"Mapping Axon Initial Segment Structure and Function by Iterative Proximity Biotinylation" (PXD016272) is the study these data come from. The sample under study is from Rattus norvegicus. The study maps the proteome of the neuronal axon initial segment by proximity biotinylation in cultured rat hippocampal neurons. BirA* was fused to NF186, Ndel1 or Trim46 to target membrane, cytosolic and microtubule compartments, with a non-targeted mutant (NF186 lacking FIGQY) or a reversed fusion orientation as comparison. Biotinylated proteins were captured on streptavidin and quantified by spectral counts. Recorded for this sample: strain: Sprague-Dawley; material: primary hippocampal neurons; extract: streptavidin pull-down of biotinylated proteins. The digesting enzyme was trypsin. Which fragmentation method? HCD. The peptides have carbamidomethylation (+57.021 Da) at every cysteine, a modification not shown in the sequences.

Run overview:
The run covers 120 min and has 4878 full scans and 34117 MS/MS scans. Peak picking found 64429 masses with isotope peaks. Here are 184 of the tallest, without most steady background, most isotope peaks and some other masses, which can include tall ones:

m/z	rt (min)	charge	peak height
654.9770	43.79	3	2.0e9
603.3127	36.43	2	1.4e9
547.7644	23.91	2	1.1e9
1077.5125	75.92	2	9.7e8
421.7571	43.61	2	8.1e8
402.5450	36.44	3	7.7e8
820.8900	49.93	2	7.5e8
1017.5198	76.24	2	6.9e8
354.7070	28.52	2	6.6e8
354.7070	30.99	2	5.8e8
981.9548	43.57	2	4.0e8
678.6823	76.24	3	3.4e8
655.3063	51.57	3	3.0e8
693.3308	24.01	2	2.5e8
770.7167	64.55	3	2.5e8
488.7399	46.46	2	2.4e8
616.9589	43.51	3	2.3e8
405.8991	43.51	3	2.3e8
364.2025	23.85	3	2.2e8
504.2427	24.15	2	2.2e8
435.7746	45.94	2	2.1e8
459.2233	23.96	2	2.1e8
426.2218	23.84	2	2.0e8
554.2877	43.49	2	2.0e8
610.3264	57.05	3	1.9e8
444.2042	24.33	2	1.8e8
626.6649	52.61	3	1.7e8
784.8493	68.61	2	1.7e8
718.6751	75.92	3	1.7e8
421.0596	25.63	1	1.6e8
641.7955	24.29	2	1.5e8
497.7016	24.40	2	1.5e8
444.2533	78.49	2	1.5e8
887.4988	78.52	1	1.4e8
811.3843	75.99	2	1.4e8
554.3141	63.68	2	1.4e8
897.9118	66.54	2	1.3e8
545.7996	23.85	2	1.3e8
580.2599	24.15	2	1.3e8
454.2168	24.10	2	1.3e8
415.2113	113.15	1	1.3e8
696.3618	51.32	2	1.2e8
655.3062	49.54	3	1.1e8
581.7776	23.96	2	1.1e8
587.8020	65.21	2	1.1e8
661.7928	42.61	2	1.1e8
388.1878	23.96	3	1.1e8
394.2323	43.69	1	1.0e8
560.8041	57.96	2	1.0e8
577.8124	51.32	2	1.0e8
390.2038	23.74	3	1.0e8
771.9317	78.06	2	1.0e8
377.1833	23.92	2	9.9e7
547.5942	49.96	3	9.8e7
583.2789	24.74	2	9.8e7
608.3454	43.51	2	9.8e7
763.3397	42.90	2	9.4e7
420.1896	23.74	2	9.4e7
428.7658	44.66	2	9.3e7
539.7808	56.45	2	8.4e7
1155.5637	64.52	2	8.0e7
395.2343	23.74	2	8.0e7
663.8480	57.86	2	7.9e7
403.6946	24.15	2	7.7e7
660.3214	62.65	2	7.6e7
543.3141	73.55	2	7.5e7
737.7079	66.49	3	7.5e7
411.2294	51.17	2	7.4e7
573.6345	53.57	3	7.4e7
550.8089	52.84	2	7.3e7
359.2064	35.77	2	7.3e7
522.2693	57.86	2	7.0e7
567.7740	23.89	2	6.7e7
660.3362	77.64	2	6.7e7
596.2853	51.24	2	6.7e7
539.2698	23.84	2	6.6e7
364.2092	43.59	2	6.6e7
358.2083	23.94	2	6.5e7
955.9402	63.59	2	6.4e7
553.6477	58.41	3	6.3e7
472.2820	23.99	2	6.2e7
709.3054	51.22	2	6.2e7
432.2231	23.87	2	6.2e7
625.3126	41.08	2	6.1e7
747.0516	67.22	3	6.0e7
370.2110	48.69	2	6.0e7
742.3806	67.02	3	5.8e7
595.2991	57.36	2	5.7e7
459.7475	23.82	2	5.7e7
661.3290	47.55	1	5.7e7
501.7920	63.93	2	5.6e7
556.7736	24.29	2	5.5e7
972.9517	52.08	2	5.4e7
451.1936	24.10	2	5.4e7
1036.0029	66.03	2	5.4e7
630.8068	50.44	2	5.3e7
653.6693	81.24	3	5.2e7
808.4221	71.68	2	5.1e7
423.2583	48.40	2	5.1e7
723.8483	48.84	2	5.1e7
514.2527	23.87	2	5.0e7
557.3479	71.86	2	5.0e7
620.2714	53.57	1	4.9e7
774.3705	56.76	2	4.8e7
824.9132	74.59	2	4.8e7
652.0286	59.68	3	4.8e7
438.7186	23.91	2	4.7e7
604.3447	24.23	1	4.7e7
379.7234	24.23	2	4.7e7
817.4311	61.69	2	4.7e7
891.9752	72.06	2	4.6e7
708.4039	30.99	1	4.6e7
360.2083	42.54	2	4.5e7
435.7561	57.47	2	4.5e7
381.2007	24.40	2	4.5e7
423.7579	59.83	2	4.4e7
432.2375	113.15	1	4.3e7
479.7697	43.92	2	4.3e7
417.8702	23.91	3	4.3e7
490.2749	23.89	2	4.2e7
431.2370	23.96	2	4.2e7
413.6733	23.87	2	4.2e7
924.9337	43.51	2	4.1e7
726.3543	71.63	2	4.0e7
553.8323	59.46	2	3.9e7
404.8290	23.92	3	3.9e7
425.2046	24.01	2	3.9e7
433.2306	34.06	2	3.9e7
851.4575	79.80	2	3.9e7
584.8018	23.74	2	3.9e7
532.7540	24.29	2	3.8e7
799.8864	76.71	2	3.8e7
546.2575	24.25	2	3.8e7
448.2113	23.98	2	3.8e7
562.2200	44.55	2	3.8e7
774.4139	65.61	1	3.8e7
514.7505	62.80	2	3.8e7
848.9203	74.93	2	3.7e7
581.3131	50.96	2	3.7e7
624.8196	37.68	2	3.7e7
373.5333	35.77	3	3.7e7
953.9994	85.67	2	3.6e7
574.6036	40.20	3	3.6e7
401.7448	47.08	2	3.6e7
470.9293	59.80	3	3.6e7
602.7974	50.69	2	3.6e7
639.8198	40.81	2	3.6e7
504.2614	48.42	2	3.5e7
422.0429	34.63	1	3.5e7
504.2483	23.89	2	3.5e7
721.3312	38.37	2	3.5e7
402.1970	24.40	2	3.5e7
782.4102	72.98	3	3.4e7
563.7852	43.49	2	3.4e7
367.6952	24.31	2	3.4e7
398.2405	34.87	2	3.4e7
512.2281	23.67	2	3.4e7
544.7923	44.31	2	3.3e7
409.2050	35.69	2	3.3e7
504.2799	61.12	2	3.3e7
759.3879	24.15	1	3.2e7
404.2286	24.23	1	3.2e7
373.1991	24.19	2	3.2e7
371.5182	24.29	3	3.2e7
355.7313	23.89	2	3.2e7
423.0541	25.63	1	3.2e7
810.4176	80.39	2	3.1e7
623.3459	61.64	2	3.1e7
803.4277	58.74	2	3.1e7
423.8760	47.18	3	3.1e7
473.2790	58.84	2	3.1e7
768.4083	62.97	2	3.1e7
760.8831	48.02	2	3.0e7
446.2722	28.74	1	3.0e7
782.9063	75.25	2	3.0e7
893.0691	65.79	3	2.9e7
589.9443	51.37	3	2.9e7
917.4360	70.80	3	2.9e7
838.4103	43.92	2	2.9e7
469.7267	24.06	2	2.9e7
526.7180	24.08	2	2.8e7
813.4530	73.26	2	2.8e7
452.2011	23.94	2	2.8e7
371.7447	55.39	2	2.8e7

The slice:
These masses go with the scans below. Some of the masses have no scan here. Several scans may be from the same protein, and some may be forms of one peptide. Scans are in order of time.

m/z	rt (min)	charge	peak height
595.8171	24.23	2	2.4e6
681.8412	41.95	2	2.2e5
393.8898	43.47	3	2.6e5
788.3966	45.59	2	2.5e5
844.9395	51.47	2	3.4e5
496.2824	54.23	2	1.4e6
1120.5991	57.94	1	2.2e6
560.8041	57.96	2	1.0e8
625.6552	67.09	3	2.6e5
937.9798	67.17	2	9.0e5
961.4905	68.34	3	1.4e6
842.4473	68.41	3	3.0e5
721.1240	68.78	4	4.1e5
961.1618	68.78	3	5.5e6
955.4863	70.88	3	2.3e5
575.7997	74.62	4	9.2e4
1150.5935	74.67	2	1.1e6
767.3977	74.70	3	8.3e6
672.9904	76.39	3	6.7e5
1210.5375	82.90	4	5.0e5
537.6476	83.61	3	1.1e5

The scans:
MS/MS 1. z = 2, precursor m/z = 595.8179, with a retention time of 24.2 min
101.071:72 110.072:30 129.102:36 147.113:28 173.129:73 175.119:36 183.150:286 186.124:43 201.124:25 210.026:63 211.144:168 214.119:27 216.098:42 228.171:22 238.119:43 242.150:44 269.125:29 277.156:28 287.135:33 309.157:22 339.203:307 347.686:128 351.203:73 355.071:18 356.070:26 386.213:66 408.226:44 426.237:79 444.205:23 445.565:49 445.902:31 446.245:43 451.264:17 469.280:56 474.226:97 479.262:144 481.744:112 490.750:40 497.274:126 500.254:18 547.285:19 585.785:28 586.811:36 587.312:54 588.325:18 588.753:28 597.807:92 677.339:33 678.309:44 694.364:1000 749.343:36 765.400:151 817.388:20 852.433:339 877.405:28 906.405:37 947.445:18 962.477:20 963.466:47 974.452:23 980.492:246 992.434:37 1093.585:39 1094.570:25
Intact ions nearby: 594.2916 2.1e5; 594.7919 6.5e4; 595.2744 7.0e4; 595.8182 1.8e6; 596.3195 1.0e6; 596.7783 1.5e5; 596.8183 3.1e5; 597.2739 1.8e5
Ion assignments: Q immonium 101.071, y1 175.119, a2 183.150, b2 211.144, int(QS) 216.098, int(LQ) 242.150, int(QSA-H2O) 269.125, int(QSA) 287.135, int(PPN) 309.157, b3 339.203, y6^2 347.686, y3 386.213, b4-H2O 408.226, b4 426.237, a5 469.280, b5-H2O 479.262, y9-H2O^2 481.744, y9^2 490.750, b5 497.274, y4 500.254, precursor-H2O^2 586.811, y6-NH3 677.339, y6 694.364, y7 765.400, y8 852.433, y9-H2O 962.477, y9-NH3 963.466, y9 980.492, y10 1093.585
ID: PLQSAPPNPNR (prob. 0.99)
Protein: Neurofascin (Nfasc, P97685)

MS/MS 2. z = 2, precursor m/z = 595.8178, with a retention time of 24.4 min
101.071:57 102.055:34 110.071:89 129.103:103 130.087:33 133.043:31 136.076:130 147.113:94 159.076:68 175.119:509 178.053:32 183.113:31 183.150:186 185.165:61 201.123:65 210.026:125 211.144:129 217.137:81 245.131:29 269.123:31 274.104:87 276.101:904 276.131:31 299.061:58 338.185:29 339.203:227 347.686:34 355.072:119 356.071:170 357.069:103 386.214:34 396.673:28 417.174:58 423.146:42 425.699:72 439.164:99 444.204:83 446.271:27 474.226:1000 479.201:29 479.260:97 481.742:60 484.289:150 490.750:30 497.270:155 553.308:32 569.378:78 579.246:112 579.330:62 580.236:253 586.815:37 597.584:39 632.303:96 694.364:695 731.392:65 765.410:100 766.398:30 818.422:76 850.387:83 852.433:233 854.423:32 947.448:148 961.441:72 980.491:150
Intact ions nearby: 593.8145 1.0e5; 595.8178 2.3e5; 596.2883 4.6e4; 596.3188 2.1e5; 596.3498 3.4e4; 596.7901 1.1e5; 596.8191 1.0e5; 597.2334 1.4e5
Same precursor as scan 1 and at about the same time. Recurring here: that scan's b5, y1, y3, y6, y6^2, y8, y9 and y9^2.
Ion assignments: Q immonium 101.071, y1 175.119, a2 183.150, b2 211.144, b3 339.203, y6^2 347.686, y3 386.214, b5-H2O 479.260, y9-H2O^2 481.742, y9^2 490.750, b5 497.270, precursor-H2O^2 586.815, y6 694.364, y8 852.433, y9 980.491
ID: PLQSAPPNPNR (prob. 0.99)
Protein: Neurofascin (Nfasc, P97685)

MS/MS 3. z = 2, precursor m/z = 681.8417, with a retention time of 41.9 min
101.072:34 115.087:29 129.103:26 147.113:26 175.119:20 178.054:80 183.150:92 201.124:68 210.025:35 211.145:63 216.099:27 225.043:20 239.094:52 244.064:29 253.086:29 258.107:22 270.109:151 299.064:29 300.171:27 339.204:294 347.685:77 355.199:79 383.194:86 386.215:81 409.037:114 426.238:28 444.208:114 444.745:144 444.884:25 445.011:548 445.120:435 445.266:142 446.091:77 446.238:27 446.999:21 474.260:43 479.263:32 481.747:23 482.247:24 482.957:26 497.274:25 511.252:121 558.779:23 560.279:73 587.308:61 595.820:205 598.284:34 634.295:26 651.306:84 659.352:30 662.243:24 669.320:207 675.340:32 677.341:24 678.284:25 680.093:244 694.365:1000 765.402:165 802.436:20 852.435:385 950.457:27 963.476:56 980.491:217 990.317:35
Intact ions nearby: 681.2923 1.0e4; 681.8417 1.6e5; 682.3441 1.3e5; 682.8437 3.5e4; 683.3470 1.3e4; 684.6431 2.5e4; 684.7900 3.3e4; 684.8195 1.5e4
Relative to scan 1, this peptide measures about 172.05 Da heavier. Shared peaks include that scan's y1, y3, y6, y6^2, y7, y8 and y9. Shifted by that mass: scan 1's b2 to 383.194 (b4 here), b3 to 511.252 (b5 here), b4 to 598.284 (b6 here), b5 to 669.320 (b7 here).
Ion assignments: Q immonium 101.072, y1 175.119, int(PL-CO) 183.150, int(PL) 211.145, int(QS) 216.099, b3 270.109, int(PLQ) 339.204, y6^2 347.685, a4 355.199, b4 383.194, y3 386.215, int(PLQS) 426.238, y9-H2O^2 481.747, y4-H2O 482.247, int(PLQSA) 497.274, b5 511.252, y11-NH3^2 587.308, y11^2 595.820, b6 598.284, b7-H2O 651.306, b7 669.320, y6-NH3 677.341, y6 694.365, y7 765.402, y8 852.435, y9-NH3 963.476, y9 980.491
ID: GDPLQSAPPNPNR (prob. 0.99)
Protein: Neurofascin (Nfasc, P97685)

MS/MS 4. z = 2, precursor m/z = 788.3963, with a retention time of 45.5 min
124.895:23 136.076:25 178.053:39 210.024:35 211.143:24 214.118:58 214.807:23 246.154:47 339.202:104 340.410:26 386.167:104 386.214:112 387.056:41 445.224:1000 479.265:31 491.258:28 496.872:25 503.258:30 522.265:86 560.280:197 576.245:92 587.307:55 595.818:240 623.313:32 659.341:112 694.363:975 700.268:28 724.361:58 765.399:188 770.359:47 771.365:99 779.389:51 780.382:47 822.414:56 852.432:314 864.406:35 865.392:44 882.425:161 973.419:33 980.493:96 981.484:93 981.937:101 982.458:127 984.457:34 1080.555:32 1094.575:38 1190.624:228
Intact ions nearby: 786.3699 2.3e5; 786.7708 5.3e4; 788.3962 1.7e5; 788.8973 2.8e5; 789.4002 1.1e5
Relative to scan 3, the neutral mass is about 213.11 Da heavier. Recurring here: scan 3's y3, y6, y7, y8, y9 and y11^2. Shifted by that mass: that scan's b5 to 724.361 (b7 here), b7 to 882.425 (b9 here).
Ion assignments: int(PL) 211.143, b2 214.118, int(PLQ) 339.202, b4 386.167, y3 386.214, y11-NH3^2 587.307, y11^2 595.818, y6 694.363, b7 724.361, y7 765.399, precursor-H2O^2 779.389, y8 852.432, b9 882.425, y9 980.493, y11 1190.624
ID: VNGDPLQSAPPNPNR (prob. 0.99)
Protein: Neurofascin (Nfasc, P97685)

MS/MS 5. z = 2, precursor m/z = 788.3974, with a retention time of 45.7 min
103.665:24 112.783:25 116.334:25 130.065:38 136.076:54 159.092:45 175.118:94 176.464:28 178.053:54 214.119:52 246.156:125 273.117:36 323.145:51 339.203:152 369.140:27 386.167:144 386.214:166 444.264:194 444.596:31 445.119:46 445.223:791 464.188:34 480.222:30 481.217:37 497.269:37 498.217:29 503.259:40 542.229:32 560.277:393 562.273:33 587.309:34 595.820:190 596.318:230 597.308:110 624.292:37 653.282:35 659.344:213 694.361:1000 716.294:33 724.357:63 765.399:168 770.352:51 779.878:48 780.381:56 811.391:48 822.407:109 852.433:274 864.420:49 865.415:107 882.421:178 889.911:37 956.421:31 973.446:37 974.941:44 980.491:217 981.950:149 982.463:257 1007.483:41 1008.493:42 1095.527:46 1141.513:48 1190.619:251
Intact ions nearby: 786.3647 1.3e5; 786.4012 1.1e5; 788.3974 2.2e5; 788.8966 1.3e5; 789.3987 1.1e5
Same precursor as scan 4 and at about the same time. Shared peaks include scan 4's b9, y3, y6, y7, y8, y9, y11 and y11^2.
Ion assignments: y1 175.118, b2 214.119, int(PLQ) 339.203, b4-NH3 369.140, b4 386.167, y3 386.214, int(PLQSA) 497.269, y11-NH3^2 587.309, y11^2 595.820, y11^2 isotope 596.318, y5 597.308, y6 694.361, b7 724.357, y7 765.399, precursor-NH3^2 779.878, precursor-NH3^2 isotope 780.381, b8 811.391, y8 852.433, b9-H2O 864.420, b9-NH3 865.415, b9 882.421, y9 980.491, y11 1190.619
ID: VNGDPLQSAPPNPNR (prob. 0.99)
Protein: Neurofascin (Nfasc, P97685)

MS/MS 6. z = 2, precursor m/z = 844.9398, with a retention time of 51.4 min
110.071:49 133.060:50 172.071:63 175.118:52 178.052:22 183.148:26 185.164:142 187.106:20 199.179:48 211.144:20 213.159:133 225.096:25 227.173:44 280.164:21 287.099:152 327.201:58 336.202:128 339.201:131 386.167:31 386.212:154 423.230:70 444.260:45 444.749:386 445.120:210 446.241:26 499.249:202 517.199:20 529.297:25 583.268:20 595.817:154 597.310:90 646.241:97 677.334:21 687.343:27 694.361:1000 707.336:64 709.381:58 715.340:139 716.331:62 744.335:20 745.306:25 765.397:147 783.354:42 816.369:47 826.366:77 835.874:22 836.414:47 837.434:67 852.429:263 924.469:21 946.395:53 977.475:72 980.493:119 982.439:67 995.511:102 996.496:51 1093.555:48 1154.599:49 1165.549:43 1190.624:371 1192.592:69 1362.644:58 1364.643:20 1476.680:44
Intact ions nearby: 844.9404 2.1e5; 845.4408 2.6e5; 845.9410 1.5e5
Compared with scan 5, the neutral mass is about 113.08 Da heavier. Recurring here: scan 5's y3, y5, y6, y7, y8, y9, y11 and y11^2. Moved by the same mass: that scan's b2 to 327.201 (b3 here), b4 to 499.249 (b5 here), b7 to 837.434 (b8 here), b8 to 924.469 (b9 here), b9 to 995.511 (b10 here).
Ion assignments: int(NG) 172.071, y1 175.118, int(PL-CO) 183.148, a2 185.164, int(PL) 211.144, b2 213.159, int(NGD) 287.099, b3 327.201, int(PLQ) 339.201, int(VNGD) 386.167, y3 386.212, b5 499.249, y11^2 595.817, y5 597.310, y6-NH3 677.334, y6 694.361, b7 709.381, y7 765.397, precursor-NH3^2 836.414, b8 837.434, y8 852.429, b9 924.469, y9 980.493, b10 995.511, y10 1093.555, y11 1190.624
ID: LVNGDPLQSAPPNPNR (prob. 0.99)
Protein: Neurofascin (Nfasc, P97685)

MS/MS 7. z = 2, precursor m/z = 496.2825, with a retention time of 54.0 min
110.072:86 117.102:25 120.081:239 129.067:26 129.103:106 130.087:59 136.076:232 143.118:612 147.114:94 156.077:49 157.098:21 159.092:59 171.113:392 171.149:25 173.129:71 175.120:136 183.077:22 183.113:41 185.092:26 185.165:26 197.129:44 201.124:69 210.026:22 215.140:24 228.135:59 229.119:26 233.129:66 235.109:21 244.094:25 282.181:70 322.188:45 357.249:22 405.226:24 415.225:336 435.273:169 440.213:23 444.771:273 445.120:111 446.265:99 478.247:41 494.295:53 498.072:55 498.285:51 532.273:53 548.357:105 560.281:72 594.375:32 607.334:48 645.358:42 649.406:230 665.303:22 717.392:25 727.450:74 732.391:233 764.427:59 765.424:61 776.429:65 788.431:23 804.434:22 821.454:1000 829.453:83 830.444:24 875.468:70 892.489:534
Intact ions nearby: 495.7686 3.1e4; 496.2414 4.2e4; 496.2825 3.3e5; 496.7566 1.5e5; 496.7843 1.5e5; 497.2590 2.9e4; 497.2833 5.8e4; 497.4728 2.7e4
Ion assignments: F immonium 120.081, int(AG) 129.067, a2 143.118, b2 171.113, y1 175.120, int(TI-H2O) 197.129, int(TI) 215.140, b3 228.135, int(AGD) 244.094, y2 322.188, y3 435.273, y4 548.357, y5 649.406, y6 764.427, y7-NH3 804.434, y7 821.454, y8-NH3 875.468, y8 892.489
ID: VAGDTIIFR (prob. 0.99)
Protein: Neurofascin (Nfasc, P97685)

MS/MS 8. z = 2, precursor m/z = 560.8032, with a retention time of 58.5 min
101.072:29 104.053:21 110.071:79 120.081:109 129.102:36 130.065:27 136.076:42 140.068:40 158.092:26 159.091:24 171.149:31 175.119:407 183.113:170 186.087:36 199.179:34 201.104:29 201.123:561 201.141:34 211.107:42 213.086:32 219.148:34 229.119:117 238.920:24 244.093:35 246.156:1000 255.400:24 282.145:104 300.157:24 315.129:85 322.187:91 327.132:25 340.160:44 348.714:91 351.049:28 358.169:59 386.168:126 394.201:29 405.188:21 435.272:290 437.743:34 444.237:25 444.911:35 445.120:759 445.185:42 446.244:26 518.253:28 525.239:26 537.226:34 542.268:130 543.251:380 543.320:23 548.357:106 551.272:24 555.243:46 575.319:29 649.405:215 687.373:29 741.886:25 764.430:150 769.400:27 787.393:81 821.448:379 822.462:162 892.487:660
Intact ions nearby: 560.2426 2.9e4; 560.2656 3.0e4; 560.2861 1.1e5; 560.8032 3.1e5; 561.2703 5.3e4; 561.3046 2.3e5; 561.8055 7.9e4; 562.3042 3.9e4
Relative to scan 7, the neutral mass is about 129.04 Da heavier. Recurring here: that scan's y1, y2, y3, y4, y5, y6, y7 and y8. Moved by the same mass: scan 7's b2 to 300.157 (b3 here).
Ion assignments: F immonium 120.081, y1-NH3 158.092, y1 175.119, a2 201.123, b2-H2O 211.107, b2 229.119, int(AGD) 244.093, b3-H2O 282.145, b3 300.157, y2 322.187, y3 435.272, y8-H2O^2 437.743, y4 548.357, b6-H2O 555.243, y5 649.405, y6 764.430, y7 821.448, y8 892.487
ID: EVAGDTIIFR (prob. 0.99)
Protein: Neurofascin (Nfasc, P97685)

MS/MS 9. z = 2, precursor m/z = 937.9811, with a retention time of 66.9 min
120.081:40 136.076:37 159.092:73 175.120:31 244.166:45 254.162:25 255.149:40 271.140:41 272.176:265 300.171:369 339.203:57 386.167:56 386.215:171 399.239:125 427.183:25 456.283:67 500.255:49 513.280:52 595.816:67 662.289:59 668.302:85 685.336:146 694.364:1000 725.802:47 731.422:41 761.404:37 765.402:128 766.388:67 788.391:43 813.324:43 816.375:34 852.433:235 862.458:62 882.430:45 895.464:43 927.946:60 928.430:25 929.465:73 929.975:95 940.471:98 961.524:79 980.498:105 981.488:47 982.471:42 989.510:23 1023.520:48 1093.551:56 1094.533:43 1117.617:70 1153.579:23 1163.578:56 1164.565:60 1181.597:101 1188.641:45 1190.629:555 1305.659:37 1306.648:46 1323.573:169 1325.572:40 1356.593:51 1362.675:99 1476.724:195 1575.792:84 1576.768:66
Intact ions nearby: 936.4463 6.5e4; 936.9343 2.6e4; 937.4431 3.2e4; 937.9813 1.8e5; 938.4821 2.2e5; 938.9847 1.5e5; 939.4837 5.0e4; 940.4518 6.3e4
Compared with scan 6, the neutral mass is about 186.08 Da heavier. Recurring here: scan 6's y1, y3, y6, y7, y8, y9, y11 and y11^2. Shifted by that mass: that scan's b2 to 399.239 (b3 here), b3 to 513.280 (b4 here), b5 to 685.336 (b6 here), b7 to 895.464 (b8 here), b8 to 1023.520 (b9 here).
Ion assignments: W immonium 159.092, y1 175.120, int(VNG) 271.140, a2 272.176, b2 300.171, int(PLQ) 339.203, int(VNGD) 386.167, y3 386.215, b3 399.239, y4 500.255, b4 513.280, y11^2 595.816, b6-NH3 668.302, b6 685.336, y6 694.364, y7 765.402, y15^2 788.391, y8 852.433, b8 895.464, precursor-NH3^2 929.465, precursor-NH3^2 isotope 929.975, y9 980.498, b9 1023.520, b11-H2O 1163.578, b11-NH3 1164.565, b11 1181.597, y11 1190.629, y12 1305.659, y13 1362.675, y14 1476.724, y15 1575.792
ID: WLVNGDPLQSAPPNPNR (prob. 0.98)
Protein: Neurofascin (Nfasc, P97685)

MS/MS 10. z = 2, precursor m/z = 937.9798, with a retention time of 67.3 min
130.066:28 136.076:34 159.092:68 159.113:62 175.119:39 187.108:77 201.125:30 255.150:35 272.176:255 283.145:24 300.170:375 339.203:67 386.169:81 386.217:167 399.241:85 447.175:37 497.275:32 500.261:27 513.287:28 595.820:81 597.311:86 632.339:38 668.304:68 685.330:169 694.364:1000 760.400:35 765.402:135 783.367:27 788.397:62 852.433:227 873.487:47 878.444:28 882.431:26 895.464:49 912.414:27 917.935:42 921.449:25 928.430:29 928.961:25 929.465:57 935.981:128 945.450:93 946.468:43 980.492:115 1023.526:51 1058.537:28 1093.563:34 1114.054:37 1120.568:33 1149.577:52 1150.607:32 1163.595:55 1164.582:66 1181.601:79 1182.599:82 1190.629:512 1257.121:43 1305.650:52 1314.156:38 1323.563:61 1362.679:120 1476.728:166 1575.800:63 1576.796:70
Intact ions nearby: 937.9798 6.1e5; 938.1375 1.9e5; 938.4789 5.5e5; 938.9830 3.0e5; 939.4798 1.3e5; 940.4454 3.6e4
The same precursor as scan 9 and at about the same time. The peaks in common include that scan's y9, y11, y11^2, y12, y13, y14, y15 and y15^2.
Ion assignments: W immonium 159.092, y1 175.119, a2 272.176, b2 300.170, int(PLQ) 339.203, int(VNGD) 386.169, y3 386.217, b3 399.241, int(PLQSA) 497.275, y4 500.261, b4 513.287, y11^2 595.820, y5 597.311, b6-NH3 668.304, b6 685.330, y6 694.364, y7 765.402, y15^2 788.397, y8 852.433, b8-NH3 878.444, b8 895.464, precursor-H2O^2 928.961, precursor-NH3^2 929.465, y9 980.492, b9 1023.526, y10 1093.563, b11-H2O 1163.595, b11-NH3 1164.582, b11 1181.601, b11 isotope 1182.599, y11 1190.629, y12 1305.650, y13 1362.679, y14 1476.728, y15 1575.800, y15 isotope 1576.796
ID: WLVNGDPLQSAPPNPNR (prob. 0.99)
Protein: Neurofascin (Nfasc, P97685)

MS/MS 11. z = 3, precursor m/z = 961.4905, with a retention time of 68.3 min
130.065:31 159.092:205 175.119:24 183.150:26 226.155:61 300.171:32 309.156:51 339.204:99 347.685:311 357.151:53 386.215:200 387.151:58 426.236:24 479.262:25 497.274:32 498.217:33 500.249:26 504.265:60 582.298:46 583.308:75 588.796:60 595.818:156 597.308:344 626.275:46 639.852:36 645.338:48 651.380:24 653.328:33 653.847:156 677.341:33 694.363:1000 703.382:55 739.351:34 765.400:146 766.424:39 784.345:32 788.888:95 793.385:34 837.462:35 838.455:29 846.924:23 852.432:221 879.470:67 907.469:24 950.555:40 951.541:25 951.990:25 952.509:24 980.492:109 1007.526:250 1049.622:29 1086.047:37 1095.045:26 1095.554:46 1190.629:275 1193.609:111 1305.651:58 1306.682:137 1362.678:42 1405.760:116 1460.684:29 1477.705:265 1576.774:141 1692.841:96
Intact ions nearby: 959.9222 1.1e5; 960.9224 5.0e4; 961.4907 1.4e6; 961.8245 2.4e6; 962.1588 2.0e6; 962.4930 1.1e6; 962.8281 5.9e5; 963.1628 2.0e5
Relative to scan 9, the neutral mass is about 1007.50 Da heavier. The peaks in common include that scan's y6, y7, y8, y9, y11, y11^2, y12 and y13. Shifted by that mass: that scan's b6 to 1692.841 (b16 here).
Ion assignments: W immonium 159.092, y1 175.119, int(PK) 226.155, int(WL) 300.171, int(PPN) 309.156, int(PLQ) 339.204, y6^2 347.685, b4 357.151, y3 386.215, int(VN[Deamidated]GD) 387.151, int(PTVQ) 426.236, int(PLQSA) 497.274, b10^2 504.265, b6 582.298, b11-NH3^2 588.796, y11^2 595.818, y5 597.308, b12-NH3^2 645.338, int(PKPTVQ) 651.380, y12^2 653.328, b12^2 653.847, y6-NH3 677.341, y6 694.363, b13^2 703.382, y14^2 739.351, y7 765.400, y15^2 788.888, b16^2 846.924, y8 852.432, b9 879.470, b18^2 951.990, y9 980.492, b10 1007.526, b21-H2O^2 1086.047, b21^2 1095.045, b21^2 isotope 1095.554, y11 1190.629, b11 1193.609, y12 1305.651, b12 1306.682, y13 1362.678, b13 1405.760, y14-NH3 1460.684, y14 1477.705, y15 1576.774, b16 1692.841
ID: ANGNPKPTVQWLVN[Deamidated]GDPLQSAPPNPNR (prob. 0.99)
Protein: Neurofascin (Nfasc, P97685)

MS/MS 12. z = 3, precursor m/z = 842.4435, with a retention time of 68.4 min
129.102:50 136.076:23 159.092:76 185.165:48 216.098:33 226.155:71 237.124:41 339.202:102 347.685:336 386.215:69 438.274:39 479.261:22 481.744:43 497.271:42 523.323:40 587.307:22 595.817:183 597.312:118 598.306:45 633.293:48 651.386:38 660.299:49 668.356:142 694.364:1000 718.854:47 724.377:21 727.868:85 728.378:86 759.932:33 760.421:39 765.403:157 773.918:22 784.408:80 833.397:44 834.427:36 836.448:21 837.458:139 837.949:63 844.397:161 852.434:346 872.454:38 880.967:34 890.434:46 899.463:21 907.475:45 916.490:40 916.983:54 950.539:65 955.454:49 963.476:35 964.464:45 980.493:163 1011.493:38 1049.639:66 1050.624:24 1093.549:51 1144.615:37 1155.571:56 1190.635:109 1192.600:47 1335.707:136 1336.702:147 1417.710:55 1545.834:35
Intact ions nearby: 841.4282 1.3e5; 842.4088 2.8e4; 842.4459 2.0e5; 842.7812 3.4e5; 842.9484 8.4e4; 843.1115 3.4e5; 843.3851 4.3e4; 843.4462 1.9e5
Compared with scan 9, this peptide measures about 650.36 Da heavier. Recurring here: scan 9's y3, y6, y7, y8, y9, y11 and y11^2. Moved by the same mass: that scan's b2 to 950.539 (b8 here), b6 to 1335.707 (b12 here), b8 to 1545.834 (b14 here).
Ion assignments: W immonium 159.092, int(QS) 216.098, b2 226.155, int(PLQ) 339.202, y6^2 347.685, y3 386.215, y9-H2O^2 481.744, int(PLQSA) 497.271, b5 523.323, y11-NH3^2 587.307, y11^2 595.817, y5 597.312, b6 651.386, b12^2 668.356, y6 694.364, y7 765.403, y8-H2O 834.427, precursor-H2O^3 836.448, b7 837.458, y8 852.434, b16-NH3^2 872.454, b16^2 880.967, b17-H2O^2 907.475, b17^2 916.490, b8 950.539, y9-NH3 963.476, y9 980.493, y20-NH3^2 1093.549, y11 1190.635, b12 1335.707, b12 isotope 1336.702, b14 1545.834
ID: PKPTVQWLVNGDPLQSAPPNPNR (prob. 0.99)
Protein: Neurofascin (Nfasc, P97685)

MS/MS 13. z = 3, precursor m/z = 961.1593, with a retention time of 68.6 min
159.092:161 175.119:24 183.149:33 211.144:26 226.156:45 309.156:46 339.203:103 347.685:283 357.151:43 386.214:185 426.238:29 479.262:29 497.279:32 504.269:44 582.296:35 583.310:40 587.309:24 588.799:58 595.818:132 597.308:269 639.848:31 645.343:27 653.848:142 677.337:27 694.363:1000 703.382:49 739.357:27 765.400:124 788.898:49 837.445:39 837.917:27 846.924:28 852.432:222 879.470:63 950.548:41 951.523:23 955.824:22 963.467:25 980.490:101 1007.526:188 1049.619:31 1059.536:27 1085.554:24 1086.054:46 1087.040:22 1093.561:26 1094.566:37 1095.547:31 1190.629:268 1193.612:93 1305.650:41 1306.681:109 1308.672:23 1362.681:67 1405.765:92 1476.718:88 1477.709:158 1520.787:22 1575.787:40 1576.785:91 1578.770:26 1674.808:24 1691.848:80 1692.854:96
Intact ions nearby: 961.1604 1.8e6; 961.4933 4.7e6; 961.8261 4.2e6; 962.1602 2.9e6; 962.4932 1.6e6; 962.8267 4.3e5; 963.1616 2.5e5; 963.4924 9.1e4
Compared with scan 11, this peptide measures about 0.99 Da lighter. The peaks in common include scan 11's y6^2, y7, y8, y9, y11, y11^2, y12 and y13. Shifted by that mass, divided by the ion's charge: that scan's b16 to 1691.848, b21^2 to 1094.566, y14 to 1476.718, y15 to 1575.787.
Ion assignments: W immonium 159.092, y1 175.119, int(PL-CO) 183.149, int(PL) 211.144, int(PK) 226.156, int(PPN) 309.156, int(PLQ) 339.203, y6^2 347.685, b4 357.151, y3 386.214, int(PTVQ) 426.238, b10^2 504.269, b6 582.296, y11-NH3^2 587.309, b11-NH3^2 588.799, y11^2 595.818, y5 597.308, b12-NH3^2 645.343, b12^2 653.848, y6-NH3 677.337, y6 694.363, b13^2 703.382, y7 765.400, b16-NH3^2 837.917, y8 852.432, b9 879.470, y9-NH3 963.467, y9 980.490, b10 1007.526, b21-H2O^2 1085.554, b21-NH3^2 1086.054, b21^2 1094.566, y11 1190.629, b11 1193.612, y12 1305.650, b12 1306.681, y13 1362.681, b13 1405.765, y14 1476.718, y15 1575.787, b16-NH3 1674.808, b16 1691.848, b16 isotope 1692.854
ID: ANGNPKPTVQWLVNGDPLQSAPPNPNR (prob. 0.99)
Protein: Neurofascin (Nfasc, P97685)

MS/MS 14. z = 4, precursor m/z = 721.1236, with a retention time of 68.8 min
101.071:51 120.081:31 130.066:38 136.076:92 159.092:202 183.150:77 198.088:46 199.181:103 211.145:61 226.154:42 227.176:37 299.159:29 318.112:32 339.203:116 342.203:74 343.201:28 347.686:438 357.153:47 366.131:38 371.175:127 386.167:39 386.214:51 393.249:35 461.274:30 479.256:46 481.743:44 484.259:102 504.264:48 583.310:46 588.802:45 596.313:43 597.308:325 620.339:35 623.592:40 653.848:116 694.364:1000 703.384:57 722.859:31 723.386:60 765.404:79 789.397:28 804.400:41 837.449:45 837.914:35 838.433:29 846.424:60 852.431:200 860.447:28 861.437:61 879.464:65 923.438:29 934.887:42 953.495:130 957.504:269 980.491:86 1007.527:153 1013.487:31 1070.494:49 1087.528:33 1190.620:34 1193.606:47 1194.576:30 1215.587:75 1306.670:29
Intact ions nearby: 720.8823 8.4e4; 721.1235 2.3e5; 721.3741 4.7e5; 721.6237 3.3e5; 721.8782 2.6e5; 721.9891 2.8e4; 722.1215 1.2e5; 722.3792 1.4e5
Same neutral mass as scan 13, in a different charge state and at about the same time. Shared peaks include scan 13's y3, y5, y6, y6^2, y7, y8, y9 and y11.
Ion assignments: Q immonium 101.071, W immonium 159.092, int(PL-CO) 183.150, int(PL) 211.145, int(PK) 226.154, y5^2 299.159, int(PLQ) 339.203, y6^2 347.686, b4 357.153, int(VNGD) 386.167, y3 386.214, y9-H2O^2 481.743, b10^2 504.264, y5 597.308, b12^2 653.848, y6 694.364, b13^2 703.384, y7 765.404, b16-NH3^2 837.914, b16^2 846.424, y8 852.431, b9 879.464, y9 980.491, b10 1007.527, y11 1190.620, b11 1193.606
ID: ANGNPKPTVQWLVNGDPLQSAPPNPNR (prob. 0.99)
Protein: Neurofascin (Nfasc, P97685)

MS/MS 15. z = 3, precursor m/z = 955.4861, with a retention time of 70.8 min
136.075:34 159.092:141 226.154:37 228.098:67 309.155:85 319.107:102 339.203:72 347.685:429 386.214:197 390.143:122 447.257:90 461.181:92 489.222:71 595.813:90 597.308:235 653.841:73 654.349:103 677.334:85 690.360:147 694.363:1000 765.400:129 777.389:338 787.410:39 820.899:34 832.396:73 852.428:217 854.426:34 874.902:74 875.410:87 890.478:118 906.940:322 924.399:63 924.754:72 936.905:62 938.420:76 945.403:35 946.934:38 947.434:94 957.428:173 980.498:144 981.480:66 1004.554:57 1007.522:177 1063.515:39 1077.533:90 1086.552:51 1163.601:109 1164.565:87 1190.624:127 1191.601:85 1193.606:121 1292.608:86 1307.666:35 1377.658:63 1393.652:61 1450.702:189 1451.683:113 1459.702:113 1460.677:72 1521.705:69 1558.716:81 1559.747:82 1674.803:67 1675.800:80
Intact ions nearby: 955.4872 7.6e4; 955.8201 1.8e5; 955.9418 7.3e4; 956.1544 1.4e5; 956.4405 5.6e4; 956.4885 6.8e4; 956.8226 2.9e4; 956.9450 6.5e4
Ion assignments: W immonium 159.092, int(PK) 226.154, int(PPN) 309.155, int(PLQ) 339.203, y6^2 347.685, y3 386.214, y11^2 595.813, y5 597.308, b12^2 653.841, y6-NH3 677.334, y6 694.363, y7 765.400, y8 852.428, y9 980.498, b10 1007.522, b21-NH3^2 1077.533, y11 1190.624, b11 1193.606, y14 1459.702, b16 1674.803, b16 isotope 1675.800
ID: ANGNPKPTVQWLVN[Ammonia-loss]GDPLQSAPPNPNR (prob. 0.40)
Protein: Neurofascin (Nfasc, P97685), if the peptide is right

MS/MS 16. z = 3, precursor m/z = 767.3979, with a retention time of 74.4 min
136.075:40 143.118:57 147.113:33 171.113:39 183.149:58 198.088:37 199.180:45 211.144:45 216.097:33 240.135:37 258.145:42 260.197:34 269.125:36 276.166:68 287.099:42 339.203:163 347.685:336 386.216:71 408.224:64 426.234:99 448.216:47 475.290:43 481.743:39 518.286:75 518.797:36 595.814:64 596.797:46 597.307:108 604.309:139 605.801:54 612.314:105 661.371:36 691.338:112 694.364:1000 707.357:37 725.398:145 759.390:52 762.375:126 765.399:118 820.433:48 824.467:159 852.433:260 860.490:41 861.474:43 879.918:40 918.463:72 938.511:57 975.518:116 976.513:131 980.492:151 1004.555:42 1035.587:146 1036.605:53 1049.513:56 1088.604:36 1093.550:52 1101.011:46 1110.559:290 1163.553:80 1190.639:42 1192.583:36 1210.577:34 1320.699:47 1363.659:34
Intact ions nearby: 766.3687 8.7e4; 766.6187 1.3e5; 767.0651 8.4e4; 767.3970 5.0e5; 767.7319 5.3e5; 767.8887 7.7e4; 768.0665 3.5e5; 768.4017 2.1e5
Compared with scan 12, the neutral mass is about 225.14 Da lighter. The peaks in common include scan 12's y5, y6, y6^2, y7, y8, y9, y11 and y11^2. Moved by the same mass: that scan's b7 to 612.314 (b5 here), b8 to 725.398 (b6 here), b12 to 1110.559 (b10 here), b14 to 1320.699 (b12 here).
Ion assignments: a2 171.113, int(PL-CO) 183.149, int(QS-H2O) 198.088, int(PL) 211.144, int(QS) 216.097, int(NGD) 287.099, int(PLQ) 339.203, y6^2 347.685, y3 386.216, b4-H2O 408.224, b4 426.234, y9-H2O^2 481.743, y11^2 595.814, y5 597.307, b5 612.314, y6 694.364, b6 725.398, y7 765.399, b7 824.467, y8 852.433, b8 938.511, y9 980.492, b10 1110.559, y11 1190.639, b12 1320.699
ID: PTVQWLVNGDPLQSAPPNPNR (prob. 0.99)
Protein: Neurofascin (Nfasc, P97685)

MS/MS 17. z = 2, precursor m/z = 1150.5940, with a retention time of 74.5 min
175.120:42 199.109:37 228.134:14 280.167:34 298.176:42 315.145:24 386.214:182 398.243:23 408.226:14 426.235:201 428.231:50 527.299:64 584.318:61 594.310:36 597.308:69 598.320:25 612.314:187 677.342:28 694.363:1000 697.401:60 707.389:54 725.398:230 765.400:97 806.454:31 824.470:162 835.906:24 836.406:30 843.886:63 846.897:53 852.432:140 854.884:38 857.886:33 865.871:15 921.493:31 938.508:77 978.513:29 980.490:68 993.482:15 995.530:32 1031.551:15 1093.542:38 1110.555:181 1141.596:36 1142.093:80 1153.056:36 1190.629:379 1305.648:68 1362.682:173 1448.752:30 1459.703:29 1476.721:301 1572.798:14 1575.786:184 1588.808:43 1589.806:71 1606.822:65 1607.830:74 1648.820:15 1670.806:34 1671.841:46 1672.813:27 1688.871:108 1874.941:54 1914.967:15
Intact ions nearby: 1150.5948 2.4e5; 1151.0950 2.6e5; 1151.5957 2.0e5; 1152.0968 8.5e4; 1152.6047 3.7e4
Same neutral mass as scan 16, at another charge and at about the same time. Shared peaks include that scan's b10, y3, y5, y6, y7, y8, y9 and y11.
Ion assignments: y1 175.120, b2 199.109, int(VQ) 228.134, b3-H2O 280.167, b3 298.176, int(QW) 315.145, y3 386.214, a4 398.243, b4-H2O 408.226, b4 426.235, int(QWL) 428.231, int(VQWL) 527.299, a5 584.318, y5 597.308, b5 612.314, y6-NH3 677.342, y6 694.363, a6 697.401, b6-H2O 707.389, b6 725.398, y7 765.400, b7-H2O 806.454, b7 824.470, y8 852.432, b8 938.508, y9 980.490, b9 995.530, b10 1110.555, precursor-H2O^2 1141.596, precursor-H2O^2 isotope 1142.093, y11 1190.629, y12 1305.648, y13 1362.682, b13 1448.752, y14-NH3 1459.703, y14 1476.721, y15 1575.786, b15-H2O 1588.808, b15-NH3 1589.806, b15 1606.822, b15 isotope 1607.830, y16-NH3 1671.841, y16 1688.871, y17 1874.941, b18 1914.967
ID: PTVQWLVNGDPLQSAPPNPNR (prob. 0.99)
Protein: Neurofascin (Nfasc, P97685)

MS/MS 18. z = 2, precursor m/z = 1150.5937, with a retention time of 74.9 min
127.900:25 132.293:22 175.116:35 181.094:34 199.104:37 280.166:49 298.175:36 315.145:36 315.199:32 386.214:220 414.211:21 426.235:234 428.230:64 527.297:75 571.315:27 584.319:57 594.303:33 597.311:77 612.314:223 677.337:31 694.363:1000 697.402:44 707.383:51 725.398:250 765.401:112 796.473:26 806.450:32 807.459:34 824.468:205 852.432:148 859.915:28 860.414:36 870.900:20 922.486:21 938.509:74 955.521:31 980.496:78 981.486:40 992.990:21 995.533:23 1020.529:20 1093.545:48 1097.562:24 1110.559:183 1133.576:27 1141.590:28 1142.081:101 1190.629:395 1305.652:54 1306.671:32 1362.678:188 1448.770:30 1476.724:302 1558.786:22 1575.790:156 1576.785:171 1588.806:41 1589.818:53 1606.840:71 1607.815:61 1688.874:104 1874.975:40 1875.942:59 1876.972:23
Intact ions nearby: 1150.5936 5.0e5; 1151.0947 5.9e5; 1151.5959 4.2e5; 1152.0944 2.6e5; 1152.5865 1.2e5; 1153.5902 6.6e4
Same precursor as scan 17 and at about the same time. Shared peaks include that scan's y8, y9, y11, y12, y13, y14, y15 and y16.
Ion assignments: b3-H2O 280.166, b3 298.175, int(QW) 315.145, y3 386.214, b4 426.235, int(QWL) 428.230, int(VQWL) 527.297, a5 584.319, b5-H2O 594.303, y5 597.311, b5 612.314, y6-NH3 677.337, y6 694.363, a6 697.402, b6-H2O 707.383, b6 725.398, y7 765.401, a7 796.473, b7-H2O 806.450, b7-H2O isotope 807.459, b7 824.468, y8 852.432, b8 938.509, y9 980.496, b9 995.533, b10 1110.559, precursor-H2O^2 1141.590, precursor-NH3^2 1142.081, y11 1190.629, y12 1305.652, y13 1362.678, y14 1476.724, y15 1575.790, y15 isotope 1576.785, b15-H2O 1588.806, b15-H2O isotope 1589.818, y16 1688.874
ID: PTVQWLVNGDPLQSAPPNPNR (prob. 0.99)
Protein: Neurofascin (Nfasc, P97685)

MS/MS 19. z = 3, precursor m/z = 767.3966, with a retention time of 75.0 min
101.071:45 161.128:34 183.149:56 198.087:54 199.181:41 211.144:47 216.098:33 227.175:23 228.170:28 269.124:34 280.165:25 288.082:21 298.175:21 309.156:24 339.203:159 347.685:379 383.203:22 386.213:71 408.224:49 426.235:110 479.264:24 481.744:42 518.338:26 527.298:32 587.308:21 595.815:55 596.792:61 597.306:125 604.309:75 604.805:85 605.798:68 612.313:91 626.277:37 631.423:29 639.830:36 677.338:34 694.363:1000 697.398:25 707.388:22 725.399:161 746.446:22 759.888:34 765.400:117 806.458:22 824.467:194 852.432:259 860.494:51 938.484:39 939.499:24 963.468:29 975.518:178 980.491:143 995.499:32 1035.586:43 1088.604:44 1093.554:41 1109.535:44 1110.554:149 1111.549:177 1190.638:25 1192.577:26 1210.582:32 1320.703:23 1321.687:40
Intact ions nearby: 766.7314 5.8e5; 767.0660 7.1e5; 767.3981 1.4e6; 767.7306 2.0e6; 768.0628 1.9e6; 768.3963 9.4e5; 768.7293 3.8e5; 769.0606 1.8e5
The same precursor as scan 16. The peaks in common include scan 16's y5, y6, y6^2, y7, y8, y9, y11 and y11^2.
Ion assignments: Q immonium 101.071, int(PL-CO) 183.149, int(QS-H2O) 198.087, int(PL) 211.144, int(QS) 216.098, b3-H2O 280.165, b3 298.175, int(PPN) 309.156, int(PLQ) 339.203, y6^2 347.685, y7^2 383.203, y3 386.213, b4-H2O 408.224, b4 426.235, y9-H2O^2 481.744, int(VQWL) 527.298, y11-NH3^2 587.308, y11^2 595.815, y5 597.306, b5 612.313, y6-NH3 677.338, y6 694.363, a6 697.398, b6-H2O 707.388, b6 725.399, y7 765.400, b7-H2O 806.458, b7 824.467, y8 852.432, y9-NH3 963.468, y9 980.491, b10 1110.554, b10 isotope 1111.549, y11 1190.638, b12 1320.703
ID: PTVQWLVNGDPLQSAPPNPNR (prob. 0.99)
Protein: Neurofascin (Nfasc, P97685)

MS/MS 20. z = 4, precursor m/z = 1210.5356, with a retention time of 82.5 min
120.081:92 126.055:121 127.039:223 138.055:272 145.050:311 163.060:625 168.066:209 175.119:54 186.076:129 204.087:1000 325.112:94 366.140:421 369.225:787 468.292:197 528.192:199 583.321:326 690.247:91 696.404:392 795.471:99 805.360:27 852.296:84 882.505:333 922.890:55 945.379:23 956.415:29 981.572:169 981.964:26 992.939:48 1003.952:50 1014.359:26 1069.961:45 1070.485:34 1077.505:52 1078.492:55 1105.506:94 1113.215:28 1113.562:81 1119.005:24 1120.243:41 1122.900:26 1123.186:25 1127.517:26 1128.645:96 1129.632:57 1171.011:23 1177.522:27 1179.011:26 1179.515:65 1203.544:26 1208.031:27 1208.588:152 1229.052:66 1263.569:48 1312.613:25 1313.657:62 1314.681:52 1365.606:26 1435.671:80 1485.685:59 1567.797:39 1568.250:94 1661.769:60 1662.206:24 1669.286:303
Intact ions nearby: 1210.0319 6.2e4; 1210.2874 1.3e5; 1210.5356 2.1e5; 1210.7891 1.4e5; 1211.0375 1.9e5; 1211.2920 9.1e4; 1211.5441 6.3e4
Ion assignments: no ion series assigned
ID: none found

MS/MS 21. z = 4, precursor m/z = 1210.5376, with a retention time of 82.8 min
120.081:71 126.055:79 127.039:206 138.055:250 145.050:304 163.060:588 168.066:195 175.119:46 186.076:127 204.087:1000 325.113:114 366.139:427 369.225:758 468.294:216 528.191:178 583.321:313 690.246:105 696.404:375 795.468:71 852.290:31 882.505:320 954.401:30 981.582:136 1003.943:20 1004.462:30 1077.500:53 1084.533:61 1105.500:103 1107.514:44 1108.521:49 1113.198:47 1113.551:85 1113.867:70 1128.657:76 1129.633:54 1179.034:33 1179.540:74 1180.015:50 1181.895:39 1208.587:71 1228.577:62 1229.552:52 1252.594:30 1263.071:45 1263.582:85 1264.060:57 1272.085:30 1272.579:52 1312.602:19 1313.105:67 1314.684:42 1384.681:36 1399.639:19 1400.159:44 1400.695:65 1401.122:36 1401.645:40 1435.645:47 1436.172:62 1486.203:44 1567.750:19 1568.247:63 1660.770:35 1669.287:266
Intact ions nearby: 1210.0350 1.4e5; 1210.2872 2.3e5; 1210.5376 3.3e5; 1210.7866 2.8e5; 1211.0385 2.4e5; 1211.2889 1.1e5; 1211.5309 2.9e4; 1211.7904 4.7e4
Ion assignments: no ion series assigned
ID: unknown

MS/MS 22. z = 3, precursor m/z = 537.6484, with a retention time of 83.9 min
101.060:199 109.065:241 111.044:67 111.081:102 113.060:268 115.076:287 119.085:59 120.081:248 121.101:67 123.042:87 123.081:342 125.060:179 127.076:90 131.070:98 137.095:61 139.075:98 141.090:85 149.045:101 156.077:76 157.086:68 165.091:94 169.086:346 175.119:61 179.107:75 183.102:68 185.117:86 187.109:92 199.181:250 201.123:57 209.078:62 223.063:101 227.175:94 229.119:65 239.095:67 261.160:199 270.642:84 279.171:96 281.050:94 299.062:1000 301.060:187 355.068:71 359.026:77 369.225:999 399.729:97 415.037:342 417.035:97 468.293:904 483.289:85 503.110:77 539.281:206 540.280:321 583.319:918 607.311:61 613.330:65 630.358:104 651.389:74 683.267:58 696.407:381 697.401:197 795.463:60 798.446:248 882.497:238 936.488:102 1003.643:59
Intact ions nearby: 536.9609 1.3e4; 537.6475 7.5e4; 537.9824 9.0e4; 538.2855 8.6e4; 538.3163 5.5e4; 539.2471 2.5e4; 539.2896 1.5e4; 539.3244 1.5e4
Ion assignments: F immonium 120.081, y1 175.119, y3^2 185.117, int(VS) 187.109, a2 199.181, int(LD-CO) 201.123, b2 227.175, int(LD) 229.119, y3 369.225, y4 468.293, b5 483.289, y5 583.319, b6-NH3 613.330, b6 630.358, y6 696.407, y7 795.463, b8-H2O 798.446, y8 882.497
ID: LLANAFVSVLDVPPR (prob. 0.99)
Protein: Neurofascin (Nfasc, P97685)

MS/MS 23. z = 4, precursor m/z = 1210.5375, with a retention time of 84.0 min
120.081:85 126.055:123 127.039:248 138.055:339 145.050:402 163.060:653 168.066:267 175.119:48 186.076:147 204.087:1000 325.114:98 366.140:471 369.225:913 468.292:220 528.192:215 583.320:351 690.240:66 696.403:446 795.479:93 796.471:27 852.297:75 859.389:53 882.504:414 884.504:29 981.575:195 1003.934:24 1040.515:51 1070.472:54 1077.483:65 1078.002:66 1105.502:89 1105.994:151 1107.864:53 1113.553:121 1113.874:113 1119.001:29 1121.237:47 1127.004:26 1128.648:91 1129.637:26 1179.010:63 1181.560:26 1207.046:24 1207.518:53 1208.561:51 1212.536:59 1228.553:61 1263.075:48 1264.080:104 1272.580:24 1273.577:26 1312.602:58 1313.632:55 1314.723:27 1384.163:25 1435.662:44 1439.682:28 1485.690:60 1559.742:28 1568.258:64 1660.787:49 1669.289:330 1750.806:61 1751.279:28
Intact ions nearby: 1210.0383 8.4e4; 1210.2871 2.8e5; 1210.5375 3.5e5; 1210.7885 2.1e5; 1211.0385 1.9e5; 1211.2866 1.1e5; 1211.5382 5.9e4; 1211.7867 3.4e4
Ion assignments: no ion series assigned
ID: no reliable match

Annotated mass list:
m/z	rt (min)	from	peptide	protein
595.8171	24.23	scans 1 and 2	PLQSAPPNPNR	Nfasc
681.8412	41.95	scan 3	GDPLQSAPPNPNR	Nfasc
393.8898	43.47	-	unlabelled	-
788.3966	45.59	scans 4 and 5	VNGDPLQSAPPNPNR	Nfasc
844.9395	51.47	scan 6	LVNGDPLQSAPPNPNR	Nfasc
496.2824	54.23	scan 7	VAGDTIIFR	Nfasc
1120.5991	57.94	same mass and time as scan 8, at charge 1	EVAGDTIIFR	Nfasc
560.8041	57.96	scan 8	EVAGDTIIFR	Nfasc
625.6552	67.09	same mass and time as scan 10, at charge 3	WLVNGDPLQSAPPNPNR	Nfasc
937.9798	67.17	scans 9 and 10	WLVNGDPLQSAPPNPNR	Nfasc
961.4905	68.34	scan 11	ANGNPKPTVQWLVN[Deamidated]GDPLQSAPPNPNR	Nfasc
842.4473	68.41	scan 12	PKPTVQWLVNGDPLQSAPPNPNR	Nfasc
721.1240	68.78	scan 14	ANGNPKPTVQWLVNGDPLQSAPPNPNR	Nfasc
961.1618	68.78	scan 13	ANGNPKPTVQWLVNGDPLQSAPPNPNR	Nfasc
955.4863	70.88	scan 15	ANGNPKPTVQWLVN[Ammonia-loss]GDPLQSAPPNPNR (only a guess)	Nfasc, if the peptide is right
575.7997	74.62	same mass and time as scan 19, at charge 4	PTVQWLVNGDPLQSAPPNPNR	Nfasc
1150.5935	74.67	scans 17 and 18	PTVQWLVNGDPLQSAPPNPNR	Nfasc
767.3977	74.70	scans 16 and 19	PTVQWLVNGDPLQSAPPNPNR	Nfasc
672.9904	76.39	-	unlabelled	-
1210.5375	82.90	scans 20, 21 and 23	unlabelled	-
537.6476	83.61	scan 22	LLANAFVSVLDVPPR	Nfasc

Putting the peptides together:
- Scans 1, 2, 3, 4, 5, 6, 7, 8, 9, 10, 11, 12, 13, 14, 16, 17, 18, 19 and 22: 11 peptides of Neurofascin (Nfasc, P97685). These scans cover residues 360-396 and 417-431 of its 1240 residues. Scan 15 may belong here too.